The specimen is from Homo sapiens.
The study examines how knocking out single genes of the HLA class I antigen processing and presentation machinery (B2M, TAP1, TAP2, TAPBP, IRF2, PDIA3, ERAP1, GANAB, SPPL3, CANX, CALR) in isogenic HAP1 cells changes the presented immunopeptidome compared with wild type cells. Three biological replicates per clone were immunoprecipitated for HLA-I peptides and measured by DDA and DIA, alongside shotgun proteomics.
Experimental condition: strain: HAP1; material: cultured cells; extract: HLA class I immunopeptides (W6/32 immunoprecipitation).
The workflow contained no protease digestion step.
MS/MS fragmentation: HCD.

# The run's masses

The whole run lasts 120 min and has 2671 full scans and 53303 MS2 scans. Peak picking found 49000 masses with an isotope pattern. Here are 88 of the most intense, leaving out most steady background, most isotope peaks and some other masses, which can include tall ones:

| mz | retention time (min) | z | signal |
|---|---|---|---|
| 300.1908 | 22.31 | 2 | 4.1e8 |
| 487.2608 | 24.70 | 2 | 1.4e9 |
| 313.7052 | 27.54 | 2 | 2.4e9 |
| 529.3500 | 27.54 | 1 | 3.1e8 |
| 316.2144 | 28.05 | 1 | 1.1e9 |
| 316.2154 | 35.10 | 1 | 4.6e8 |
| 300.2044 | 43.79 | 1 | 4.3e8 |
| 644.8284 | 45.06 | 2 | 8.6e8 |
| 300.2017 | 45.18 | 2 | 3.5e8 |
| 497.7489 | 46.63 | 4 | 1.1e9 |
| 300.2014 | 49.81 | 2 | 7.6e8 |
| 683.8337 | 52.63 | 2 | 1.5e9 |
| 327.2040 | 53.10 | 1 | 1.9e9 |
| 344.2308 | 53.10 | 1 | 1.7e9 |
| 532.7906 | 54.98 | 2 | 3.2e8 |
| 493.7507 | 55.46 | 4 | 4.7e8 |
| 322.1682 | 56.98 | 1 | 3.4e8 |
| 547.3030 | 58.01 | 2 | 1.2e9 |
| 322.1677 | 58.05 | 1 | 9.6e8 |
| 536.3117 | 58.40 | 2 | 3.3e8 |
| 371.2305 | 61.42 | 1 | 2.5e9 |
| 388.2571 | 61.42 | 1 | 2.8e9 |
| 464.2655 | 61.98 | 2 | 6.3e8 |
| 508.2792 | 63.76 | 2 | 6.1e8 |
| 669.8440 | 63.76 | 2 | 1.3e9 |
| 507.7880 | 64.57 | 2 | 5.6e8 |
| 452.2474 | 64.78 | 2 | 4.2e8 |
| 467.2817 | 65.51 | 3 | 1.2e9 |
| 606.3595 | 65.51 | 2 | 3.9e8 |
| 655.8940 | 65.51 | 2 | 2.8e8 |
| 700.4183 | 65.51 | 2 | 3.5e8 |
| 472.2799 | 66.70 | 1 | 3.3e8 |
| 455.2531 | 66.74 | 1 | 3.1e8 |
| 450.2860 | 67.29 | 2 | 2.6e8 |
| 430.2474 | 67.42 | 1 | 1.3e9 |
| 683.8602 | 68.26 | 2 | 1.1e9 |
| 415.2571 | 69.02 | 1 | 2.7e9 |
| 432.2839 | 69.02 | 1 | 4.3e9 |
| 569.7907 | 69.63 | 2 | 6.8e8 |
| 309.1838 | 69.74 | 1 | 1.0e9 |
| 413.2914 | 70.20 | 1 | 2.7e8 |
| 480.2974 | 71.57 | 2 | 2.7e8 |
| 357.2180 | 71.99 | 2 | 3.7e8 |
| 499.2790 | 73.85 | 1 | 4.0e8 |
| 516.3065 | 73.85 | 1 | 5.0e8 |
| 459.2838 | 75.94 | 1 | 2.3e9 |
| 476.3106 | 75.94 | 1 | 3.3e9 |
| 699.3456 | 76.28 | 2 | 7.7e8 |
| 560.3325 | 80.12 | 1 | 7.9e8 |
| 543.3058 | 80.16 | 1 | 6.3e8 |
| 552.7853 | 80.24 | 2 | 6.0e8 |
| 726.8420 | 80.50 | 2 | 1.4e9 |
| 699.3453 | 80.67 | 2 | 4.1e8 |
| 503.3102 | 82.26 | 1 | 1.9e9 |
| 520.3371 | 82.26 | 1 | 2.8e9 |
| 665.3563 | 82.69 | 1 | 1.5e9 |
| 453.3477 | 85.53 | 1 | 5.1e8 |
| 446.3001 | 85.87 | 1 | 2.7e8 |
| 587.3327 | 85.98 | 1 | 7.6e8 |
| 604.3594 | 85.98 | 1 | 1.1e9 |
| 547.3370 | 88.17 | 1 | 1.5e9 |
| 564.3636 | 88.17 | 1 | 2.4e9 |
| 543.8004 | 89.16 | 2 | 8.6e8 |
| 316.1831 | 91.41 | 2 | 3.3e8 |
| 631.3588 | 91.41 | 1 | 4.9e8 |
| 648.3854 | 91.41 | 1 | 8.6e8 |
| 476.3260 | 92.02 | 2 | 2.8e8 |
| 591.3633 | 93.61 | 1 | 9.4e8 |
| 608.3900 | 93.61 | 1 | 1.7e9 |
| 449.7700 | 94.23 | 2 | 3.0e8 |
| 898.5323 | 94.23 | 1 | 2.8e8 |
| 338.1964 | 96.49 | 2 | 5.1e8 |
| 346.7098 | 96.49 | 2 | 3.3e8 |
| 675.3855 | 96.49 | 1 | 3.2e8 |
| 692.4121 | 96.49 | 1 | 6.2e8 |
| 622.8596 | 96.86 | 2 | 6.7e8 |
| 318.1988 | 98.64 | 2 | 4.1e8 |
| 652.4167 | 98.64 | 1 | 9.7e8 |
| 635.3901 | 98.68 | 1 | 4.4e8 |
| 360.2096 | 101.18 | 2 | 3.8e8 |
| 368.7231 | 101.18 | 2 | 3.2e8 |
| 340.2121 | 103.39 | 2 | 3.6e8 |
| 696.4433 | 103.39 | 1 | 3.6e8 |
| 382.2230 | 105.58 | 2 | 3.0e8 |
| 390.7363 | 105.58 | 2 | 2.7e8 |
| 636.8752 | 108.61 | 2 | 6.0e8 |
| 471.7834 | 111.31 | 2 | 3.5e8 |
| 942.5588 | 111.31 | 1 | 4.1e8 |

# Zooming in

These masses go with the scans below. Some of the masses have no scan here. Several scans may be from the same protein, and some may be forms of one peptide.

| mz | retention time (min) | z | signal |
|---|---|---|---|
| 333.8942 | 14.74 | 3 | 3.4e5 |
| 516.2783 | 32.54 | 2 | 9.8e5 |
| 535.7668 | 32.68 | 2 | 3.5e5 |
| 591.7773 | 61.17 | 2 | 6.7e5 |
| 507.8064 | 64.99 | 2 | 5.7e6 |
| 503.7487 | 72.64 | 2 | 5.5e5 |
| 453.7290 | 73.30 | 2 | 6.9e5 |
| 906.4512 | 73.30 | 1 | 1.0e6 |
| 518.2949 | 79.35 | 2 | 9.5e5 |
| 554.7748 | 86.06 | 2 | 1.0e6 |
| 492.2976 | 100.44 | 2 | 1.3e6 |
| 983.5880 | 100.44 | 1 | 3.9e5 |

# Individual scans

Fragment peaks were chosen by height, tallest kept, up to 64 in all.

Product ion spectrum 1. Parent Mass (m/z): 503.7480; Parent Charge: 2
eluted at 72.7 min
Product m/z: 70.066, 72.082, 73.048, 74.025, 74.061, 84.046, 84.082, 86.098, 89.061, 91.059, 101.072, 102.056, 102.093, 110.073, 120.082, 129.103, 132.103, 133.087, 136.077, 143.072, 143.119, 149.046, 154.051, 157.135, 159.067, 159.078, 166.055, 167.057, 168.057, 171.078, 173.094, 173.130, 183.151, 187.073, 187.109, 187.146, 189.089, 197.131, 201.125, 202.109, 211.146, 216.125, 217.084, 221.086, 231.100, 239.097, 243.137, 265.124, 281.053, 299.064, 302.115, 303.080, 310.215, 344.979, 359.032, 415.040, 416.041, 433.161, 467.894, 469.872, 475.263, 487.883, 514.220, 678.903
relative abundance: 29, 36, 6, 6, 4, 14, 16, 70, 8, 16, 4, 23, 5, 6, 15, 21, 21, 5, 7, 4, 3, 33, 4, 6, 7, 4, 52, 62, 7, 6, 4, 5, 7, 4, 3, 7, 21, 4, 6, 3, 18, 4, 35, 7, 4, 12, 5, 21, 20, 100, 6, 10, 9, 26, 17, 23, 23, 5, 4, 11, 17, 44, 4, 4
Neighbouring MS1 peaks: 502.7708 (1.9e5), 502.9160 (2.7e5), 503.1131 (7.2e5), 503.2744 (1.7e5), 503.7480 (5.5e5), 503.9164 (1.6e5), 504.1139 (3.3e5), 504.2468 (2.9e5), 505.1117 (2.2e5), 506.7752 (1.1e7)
Ions assigned: y1 at 166.055, y2 at 265.124, y4 at 475.263, b2 at 217.084, b4 at 433.161, y2-64 at 201.125, b5-18 at 514.220, a2 at 189.089, int VPL at 310.215, immonium P at 70.066, immonium V at 72.082, immonium T at 74.061, immonium E-18 at 84.046, immonium L/I at 86.098, immonium E at 102.056
Candidate: SETDVPLVM[Oxidation]
Confidence: 99%

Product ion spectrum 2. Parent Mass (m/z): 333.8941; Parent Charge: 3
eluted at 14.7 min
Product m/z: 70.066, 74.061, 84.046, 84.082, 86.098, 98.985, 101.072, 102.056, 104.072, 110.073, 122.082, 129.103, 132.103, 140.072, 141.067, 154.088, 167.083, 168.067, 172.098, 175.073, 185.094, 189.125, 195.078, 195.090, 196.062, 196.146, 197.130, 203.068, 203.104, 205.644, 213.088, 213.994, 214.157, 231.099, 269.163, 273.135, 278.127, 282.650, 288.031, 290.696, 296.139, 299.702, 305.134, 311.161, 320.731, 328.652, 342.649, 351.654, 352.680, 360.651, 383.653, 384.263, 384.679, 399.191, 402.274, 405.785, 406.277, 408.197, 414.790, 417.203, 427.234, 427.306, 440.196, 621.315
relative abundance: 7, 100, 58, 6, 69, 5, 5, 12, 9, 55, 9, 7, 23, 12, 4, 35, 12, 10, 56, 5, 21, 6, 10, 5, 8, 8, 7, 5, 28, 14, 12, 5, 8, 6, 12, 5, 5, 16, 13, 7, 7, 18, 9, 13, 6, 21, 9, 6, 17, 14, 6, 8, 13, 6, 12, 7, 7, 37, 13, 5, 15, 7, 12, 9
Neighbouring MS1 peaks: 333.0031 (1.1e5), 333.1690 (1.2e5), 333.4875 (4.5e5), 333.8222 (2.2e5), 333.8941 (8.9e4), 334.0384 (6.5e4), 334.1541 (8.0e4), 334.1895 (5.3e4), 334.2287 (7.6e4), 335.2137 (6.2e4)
Ions assigned: no assignments
Candidate: not identified

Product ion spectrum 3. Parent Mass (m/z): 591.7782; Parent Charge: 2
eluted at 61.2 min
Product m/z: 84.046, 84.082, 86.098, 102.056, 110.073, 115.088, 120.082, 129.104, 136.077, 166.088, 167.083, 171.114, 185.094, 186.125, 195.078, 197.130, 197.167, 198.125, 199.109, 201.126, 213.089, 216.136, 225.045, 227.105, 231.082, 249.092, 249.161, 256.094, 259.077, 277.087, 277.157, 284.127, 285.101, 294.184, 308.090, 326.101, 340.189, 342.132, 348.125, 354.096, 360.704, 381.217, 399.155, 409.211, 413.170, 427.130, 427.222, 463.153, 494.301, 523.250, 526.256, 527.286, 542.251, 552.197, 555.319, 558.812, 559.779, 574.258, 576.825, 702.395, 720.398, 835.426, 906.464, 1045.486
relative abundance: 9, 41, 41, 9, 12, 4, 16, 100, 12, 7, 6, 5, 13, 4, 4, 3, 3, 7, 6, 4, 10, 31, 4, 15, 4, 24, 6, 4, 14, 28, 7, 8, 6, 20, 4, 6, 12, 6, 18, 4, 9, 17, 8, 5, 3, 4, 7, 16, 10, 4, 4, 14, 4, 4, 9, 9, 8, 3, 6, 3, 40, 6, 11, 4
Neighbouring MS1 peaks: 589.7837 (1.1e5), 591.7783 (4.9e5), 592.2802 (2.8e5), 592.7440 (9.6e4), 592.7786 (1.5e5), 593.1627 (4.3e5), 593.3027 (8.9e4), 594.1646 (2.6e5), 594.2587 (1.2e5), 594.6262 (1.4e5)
Ions assigned: y1 at 166.088, y2 at 294.184, y3 at 381.217, y4 at 494.301, y6 at 720.398, y6^2+ at 360.704, y7 at 835.426, y8 at 906.464, b2 at 277.087, b3 at 348.125, b4 at 463.153, y2-17 at 277.157, y7-18^2+ at 409.211, b2-64 at 213.089, b2-18 at 259.077, b3-64 at 284.127, b4-64 at 399.155, a2 at 249.092, precursor-64^2+ at 559.779, int PEL at 340.189, int DPE at 342.132, int EADP at 413.170, int PELS at 427.222, int PELSK at 555.319, immonium E-18 at 84.046, immonium K-17 at 84.082, immonium L/I at 86.098, immonium E at 102.056, immonium F at 120.082
Candidate: M[Oxidation]EADPELSKF
Confidence: 99%

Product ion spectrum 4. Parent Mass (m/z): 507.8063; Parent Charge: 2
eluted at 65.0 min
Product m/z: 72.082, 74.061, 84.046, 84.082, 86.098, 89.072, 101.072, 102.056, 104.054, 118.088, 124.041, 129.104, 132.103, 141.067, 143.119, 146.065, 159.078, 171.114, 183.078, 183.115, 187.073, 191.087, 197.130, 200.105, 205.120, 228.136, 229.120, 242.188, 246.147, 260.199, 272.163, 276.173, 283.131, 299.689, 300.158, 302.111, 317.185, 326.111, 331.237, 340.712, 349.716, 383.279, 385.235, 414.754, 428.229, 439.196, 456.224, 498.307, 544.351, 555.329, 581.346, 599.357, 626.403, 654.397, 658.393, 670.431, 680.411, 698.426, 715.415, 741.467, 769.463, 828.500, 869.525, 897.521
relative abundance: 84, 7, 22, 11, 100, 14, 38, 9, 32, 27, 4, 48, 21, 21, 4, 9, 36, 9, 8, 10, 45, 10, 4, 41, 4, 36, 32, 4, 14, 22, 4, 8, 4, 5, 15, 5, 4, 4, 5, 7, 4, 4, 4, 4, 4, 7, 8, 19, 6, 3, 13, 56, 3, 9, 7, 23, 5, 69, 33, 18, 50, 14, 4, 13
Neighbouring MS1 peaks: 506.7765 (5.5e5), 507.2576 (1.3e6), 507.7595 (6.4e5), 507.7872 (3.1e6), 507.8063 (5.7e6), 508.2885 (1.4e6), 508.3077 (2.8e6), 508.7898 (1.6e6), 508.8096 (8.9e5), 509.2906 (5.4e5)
Ions assigned: y1 at 118.088, y2 at 246.147, y3 at 317.185, b3 at 383.279, b4 at 498.307, b5 at 599.357, b6 at 698.426, b6^2+ at 349.716, b7 at 769.463, b7^2+ at 385.235, b8 at 897.521, y2-18 at 228.136, y2-17 at 229.120, y3-17 at 300.158, b5-18 at 581.346, b6-18 at 680.411, b6-18^2+ at 340.712, a6 at 670.431, a7 at 741.467, a8 at 869.525, int VA-28 at 143.119, int VA at 171.114, int AQ at 200.105, int TVA at 272.163, immonium V at 72.082, immonium T at 74.061, immonium Q-17 at 84.046, immonium L/I at 86.098, immonium Q at 101.072
Candidate: RIIDTVAQV
Confidence: 95%
Probably co-isolated: GELGNGNIKL, charge 2, m/z 507.79; its peaks: y1 at 132.103, b2 at 187.073, y2 at 260.199, y5 at 544.351, y6 at 658.393, y7 at 715.415, y8 at 828.500

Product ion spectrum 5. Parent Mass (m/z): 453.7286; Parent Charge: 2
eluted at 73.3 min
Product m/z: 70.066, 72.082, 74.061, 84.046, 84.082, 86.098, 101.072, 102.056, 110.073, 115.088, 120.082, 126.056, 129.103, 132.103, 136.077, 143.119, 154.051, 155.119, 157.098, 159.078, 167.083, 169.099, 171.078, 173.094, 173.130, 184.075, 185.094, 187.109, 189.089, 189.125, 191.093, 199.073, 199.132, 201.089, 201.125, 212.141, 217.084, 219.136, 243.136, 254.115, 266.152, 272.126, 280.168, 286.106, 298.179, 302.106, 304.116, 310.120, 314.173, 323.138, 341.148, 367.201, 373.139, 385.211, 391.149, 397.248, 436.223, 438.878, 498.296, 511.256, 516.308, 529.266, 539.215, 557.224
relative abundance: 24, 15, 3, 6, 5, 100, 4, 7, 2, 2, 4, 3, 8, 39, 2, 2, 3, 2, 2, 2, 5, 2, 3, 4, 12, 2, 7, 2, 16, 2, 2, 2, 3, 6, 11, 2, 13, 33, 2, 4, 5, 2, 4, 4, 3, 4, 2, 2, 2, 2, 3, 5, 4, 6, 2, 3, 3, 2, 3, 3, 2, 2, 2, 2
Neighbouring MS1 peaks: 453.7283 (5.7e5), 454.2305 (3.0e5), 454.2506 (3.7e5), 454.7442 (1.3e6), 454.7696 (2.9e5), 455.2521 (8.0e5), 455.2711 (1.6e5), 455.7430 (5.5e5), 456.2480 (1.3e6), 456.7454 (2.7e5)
Ions assigned: y1 at 132.103, y2 at 219.136, y5 at 516.308, b2 at 217.084, b3 at 304.116, b4 at 391.149, y2-18 at 201.125, y5-18 at 498.296, b2-18 at 199.073, b3-18 at 286.106, b4-18 at 373.139, b6-18 at 557.224, a2 at 189.089, int SP-28 at 157.098, int SP-18 at 167.083, int SP at 185.094, int SSP-18 at 254.115, int SSP at 272.126, int PSL-18 at 280.168, int PSL at 298.179, int SPSL at 385.211, immonium P at 70.066, immonium E-18 at 84.046, immonium L/I at 86.098, immonium E at 102.056
Candidate: SESSPSLSL
Confidence: 99%

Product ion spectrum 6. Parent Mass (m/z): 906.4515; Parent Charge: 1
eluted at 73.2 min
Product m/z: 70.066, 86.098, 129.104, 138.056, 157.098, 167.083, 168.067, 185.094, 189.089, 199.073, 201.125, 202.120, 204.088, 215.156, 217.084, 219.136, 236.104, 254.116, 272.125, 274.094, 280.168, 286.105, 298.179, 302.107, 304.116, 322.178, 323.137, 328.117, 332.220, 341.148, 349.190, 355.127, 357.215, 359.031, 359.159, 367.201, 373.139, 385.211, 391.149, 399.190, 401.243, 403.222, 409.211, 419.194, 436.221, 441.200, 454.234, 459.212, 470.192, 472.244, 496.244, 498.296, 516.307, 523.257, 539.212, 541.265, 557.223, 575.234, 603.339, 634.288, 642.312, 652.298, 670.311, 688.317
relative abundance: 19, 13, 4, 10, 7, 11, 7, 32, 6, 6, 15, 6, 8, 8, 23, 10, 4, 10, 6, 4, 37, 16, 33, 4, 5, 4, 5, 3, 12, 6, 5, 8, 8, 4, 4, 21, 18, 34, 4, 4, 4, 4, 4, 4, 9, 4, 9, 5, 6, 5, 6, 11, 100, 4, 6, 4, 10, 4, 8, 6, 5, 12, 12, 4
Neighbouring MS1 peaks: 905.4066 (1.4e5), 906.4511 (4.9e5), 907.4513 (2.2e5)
The same neutral mass as scan 5, in a different charge state and at about the same time. Shared peaks include that scan's b2, b3, b4, y2 and y5.
Ions assigned: y2 at 219.136, y3 at 332.220, y5 at 516.307, y6 at 603.339, b2 at 217.084, b3 at 304.116, b4 at 391.149, b6 at 575.234, b7 at 688.317, y2-18 at 201.125, y4-18 at 401.243, y5-18 at 498.296, b4-18 at 373.139, b5-18 at 470.192, b6-18 at 557.223, b7-18 at 670.311, a2 at 189.089, int SSP-18 at 254.116, int SSP at 272.125, int PSL-18 at 280.168, int PSL at 298.179, int SSPS at 359.159, int SPSL at 385.211, immonium P at 70.066, immonium L/I at 86.098
Candidate: SESSPSLSL
Confidence: 95%

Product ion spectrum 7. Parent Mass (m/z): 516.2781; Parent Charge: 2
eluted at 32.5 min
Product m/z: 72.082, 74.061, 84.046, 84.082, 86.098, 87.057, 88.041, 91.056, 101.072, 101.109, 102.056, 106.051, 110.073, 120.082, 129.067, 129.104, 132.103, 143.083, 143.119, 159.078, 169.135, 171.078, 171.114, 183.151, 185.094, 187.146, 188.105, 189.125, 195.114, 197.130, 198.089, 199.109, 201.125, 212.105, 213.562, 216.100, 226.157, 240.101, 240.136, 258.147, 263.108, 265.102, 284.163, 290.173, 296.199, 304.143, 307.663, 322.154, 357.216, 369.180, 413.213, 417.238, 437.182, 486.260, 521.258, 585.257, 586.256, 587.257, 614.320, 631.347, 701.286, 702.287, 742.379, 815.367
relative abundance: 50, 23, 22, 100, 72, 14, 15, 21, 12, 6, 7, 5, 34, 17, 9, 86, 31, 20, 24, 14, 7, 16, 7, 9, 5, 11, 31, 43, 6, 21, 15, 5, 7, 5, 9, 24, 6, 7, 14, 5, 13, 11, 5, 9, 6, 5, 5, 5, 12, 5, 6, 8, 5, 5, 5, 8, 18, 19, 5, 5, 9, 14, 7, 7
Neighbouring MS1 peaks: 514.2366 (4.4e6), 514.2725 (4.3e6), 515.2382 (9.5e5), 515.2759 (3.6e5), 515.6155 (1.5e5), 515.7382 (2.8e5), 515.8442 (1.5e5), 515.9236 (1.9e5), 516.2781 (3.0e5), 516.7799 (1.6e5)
Ions assigned: y1 at 132.103, y2 at 189.125, y3 at 290.173, b2 at 258.147, b3 at 357.216, b4 at 486.260, b5 at 614.320, b5^2+ at 307.663, b6 at 742.379, y2-18 at 171.114, b2-18 at 240.136, b7-18^2+ at 413.213, a1 at 101.109, immonium V at 72.082, immonium T at 74.061, immonium E-18 at 84.046, immonium K-17 at 84.082, immonium L/I at 86.098, immonium Q at 101.072, immonium E at 102.056
Candidate: KEVEQQTGL
Confidence: 99%

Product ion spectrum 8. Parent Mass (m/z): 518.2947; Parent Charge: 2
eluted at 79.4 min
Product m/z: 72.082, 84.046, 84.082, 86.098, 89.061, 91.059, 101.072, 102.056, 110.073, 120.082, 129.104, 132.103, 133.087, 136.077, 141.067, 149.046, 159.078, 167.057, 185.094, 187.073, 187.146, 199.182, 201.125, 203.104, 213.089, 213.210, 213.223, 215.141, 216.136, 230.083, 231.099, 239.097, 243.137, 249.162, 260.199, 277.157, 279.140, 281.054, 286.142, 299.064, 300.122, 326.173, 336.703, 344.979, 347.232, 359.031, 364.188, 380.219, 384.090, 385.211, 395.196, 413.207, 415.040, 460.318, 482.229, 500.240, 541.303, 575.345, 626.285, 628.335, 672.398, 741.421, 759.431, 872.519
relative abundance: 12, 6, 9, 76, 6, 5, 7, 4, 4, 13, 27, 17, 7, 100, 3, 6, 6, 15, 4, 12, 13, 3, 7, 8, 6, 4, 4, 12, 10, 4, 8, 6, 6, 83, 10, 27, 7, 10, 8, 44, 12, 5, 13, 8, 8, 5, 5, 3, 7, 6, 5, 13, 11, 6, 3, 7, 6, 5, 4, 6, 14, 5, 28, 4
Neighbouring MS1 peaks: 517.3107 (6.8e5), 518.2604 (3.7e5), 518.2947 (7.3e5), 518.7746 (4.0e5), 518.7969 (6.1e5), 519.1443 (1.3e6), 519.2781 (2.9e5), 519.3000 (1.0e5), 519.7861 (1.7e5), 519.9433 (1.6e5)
Ions assigned: y1 at 132.103, y2 at 260.199, y3 at 347.232, y4 at 460.318, y5 at 575.345, y6 at 672.398, y6^2+ at 336.703, y7 at 759.431, y7^2+ at 380.219, y8 at 872.519, b2 at 277.157, b3 at 364.188, y7-18 at 741.421, a2 at 249.162, int SP at 185.094, int LS at 201.125, int PD at 213.089, int SK at 216.136, int SPD at 300.122, int PDL at 326.173, int LSPD at 413.207, int PDLSK at 541.303, immonium K-17 at 84.082, immonium L/I at 86.098, immonium Y at 136.077
Candidate: YLSPDLSKI
Confidence: 99%

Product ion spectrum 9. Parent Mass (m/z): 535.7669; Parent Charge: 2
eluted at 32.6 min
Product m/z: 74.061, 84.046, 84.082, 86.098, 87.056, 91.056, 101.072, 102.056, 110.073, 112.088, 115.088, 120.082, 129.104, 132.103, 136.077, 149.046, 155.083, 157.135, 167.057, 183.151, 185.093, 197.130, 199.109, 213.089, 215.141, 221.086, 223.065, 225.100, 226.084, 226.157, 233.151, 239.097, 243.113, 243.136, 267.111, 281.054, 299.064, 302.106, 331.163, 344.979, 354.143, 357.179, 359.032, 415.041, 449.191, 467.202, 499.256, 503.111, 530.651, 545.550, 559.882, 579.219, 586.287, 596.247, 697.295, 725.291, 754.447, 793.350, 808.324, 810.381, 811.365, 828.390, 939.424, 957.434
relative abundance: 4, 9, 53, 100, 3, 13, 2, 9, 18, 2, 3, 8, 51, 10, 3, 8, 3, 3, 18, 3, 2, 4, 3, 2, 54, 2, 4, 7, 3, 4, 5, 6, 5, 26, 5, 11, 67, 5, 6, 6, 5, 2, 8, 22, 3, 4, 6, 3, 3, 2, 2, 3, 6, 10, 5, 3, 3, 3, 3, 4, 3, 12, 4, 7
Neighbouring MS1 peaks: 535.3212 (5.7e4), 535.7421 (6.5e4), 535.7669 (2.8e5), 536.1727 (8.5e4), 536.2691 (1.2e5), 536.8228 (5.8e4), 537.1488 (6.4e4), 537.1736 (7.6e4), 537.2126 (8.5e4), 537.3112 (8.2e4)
Ions assigned: y1 at 132.103, y2 at 233.151, y4 at 499.256, y5 at 586.287, y7 at 828.390, y8 at 957.434, b2 at 243.136, b3 at 357.179, b8 at 939.424, y7-18 at 810.381, y7-17 at 811.365, a2 at 215.141, int SHE at 354.143, int NQSH at 467.202, immonium T at 74.061, immonium E-18 at 84.046, immonium L/I at 86.098, immonium N at 87.056, immonium Q at 101.072, immonium E at 102.056, immonium H at 110.073
Candidate: LENQSHETL
Confidence: 99%

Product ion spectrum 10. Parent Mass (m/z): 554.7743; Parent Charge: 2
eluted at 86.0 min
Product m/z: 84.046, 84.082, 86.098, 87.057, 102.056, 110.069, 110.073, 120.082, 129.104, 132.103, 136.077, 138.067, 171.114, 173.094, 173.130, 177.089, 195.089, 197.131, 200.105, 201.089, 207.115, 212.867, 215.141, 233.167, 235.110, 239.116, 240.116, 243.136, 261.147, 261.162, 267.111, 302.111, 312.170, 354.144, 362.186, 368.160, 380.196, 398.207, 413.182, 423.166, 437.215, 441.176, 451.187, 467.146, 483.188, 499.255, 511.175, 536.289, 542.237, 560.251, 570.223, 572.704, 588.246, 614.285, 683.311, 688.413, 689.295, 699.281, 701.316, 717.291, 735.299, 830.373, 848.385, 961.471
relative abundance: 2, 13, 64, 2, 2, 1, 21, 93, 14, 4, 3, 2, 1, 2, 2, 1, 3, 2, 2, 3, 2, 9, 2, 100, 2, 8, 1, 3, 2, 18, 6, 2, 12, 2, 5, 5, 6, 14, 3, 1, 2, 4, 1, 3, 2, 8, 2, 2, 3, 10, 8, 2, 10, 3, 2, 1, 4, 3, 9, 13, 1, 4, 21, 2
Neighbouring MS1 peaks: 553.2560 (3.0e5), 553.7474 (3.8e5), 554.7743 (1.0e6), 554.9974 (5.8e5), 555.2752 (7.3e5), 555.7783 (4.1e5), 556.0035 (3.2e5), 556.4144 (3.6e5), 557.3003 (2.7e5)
Ions assigned: y1 at 132.103, y2 at 261.147, y3 at 398.207, y4 at 499.255, y5 at 614.285, y6 at 701.316, y8 at 961.471, b2 at 261.162, y2-18 at 243.136, y3-18 at 380.196, y6-18 at 683.311, a2 at 233.167, int FS-28 at 207.115, int FS at 235.110, int TH at 239.116, int HE at 267.111, int DTH at 354.144, int THE at 368.160, int SDTH at 441.176, int FSDT at 451.187, int DTHE at 483.188, immonium E-18 at 84.046, immonium L/I at 86.098, immonium E at 102.056, immonium H at 110.073, immonium F at 120.082, int TH isotope at 240.116
Candidate: FIFSDTHEL
Confidence: 99%

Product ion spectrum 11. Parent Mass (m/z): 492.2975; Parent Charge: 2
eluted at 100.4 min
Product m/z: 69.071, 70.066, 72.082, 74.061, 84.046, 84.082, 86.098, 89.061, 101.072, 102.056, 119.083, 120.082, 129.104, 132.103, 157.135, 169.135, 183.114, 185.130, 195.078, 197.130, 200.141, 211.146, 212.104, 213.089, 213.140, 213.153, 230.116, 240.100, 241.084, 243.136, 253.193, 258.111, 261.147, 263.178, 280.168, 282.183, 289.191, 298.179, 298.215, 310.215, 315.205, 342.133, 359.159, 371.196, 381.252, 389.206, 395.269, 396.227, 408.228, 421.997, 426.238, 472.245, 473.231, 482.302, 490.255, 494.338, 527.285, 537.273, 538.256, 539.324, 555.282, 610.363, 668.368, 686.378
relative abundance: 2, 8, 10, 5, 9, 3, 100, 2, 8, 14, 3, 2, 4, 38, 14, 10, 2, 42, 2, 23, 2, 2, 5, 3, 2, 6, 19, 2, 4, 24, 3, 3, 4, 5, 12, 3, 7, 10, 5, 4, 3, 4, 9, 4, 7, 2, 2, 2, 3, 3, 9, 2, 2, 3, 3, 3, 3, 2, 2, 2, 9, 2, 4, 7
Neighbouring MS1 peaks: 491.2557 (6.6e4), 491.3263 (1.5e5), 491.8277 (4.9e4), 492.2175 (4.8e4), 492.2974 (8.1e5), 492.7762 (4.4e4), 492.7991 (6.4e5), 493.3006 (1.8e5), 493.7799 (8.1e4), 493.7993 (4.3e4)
Ions assigned: y1 at 132.103, y2 at 261.147, y3 at 389.206, y4 at 490.255, y6 at 686.378, b2 at 185.130, b3 at 298.215, b4 at 395.269, b5 at 494.338, y2-18 at 243.136, y3-18 at 371.196, y4-18 at 472.245, y4-17 at 473.231, y6-18 at 668.368, a2 at 157.135, int PV-28 at 169.135, int PV at 197.130, int IP at 211.146, int TQ-18 at 212.104, int TQ at 230.116, int QE-18 at 240.100, int QE at 258.111, int PVT-18 at 280.168, int AIP at 282.183, int PVT at 298.179, int IPV at 310.215, int TQE at 359.159, int AIPV at 381.252, int PVTQ at 426.238, int PVTQE at 555.282, immonium P at 70.066, immonium V at 72.082, immonium T at 74.061, immonium E-18 at 84.046, immonium L/I at 86.098, immonium Q at 101.072, immonium E at 102.056
Candidate: IAIPVTQEL
Confidence: 99%

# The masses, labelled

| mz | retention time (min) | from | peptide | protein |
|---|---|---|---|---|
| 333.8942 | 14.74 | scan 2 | not assigned | - |
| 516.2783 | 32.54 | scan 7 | KEVEQQTGL | CEP295 |
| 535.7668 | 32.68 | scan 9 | LENQSHETL | NES |
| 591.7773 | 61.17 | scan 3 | M[Oxidation]EADPELSKF | SNRNP200 |
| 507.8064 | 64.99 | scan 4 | RIIDTVAQV | PARP4 |
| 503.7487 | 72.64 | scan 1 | SETDVPLVM[Oxidation] | CEP295 |
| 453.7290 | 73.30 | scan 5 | SESSPSLSL | ASH1L |
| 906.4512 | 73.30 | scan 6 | SESSPSLSL | ASH1L |
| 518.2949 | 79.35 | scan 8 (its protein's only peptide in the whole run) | YLSPDLSKI | ARAF (rests on one peptide) |
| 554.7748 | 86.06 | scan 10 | FIFSDTHEL | PARP4 |
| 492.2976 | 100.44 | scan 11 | IAIPVTQEL | ITPR3 |
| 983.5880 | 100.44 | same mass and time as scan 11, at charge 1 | IAIPVTQEL | ITPR3 |

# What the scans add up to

- Scans 1 and 7: 2 peptides of Centrosomal protein of 295 kDa (CEP295, Q9C0D2). These scans cover residues 368-376 and 877-885 of its 2601 residues.
- Scans 4 and 10: 2 peptides of Protein mono-ADP-ribosyltransferase PARP4 (PARP4, Q9UKK3). These scans cover residues 631-639 and 797-805 of its 1724 residues.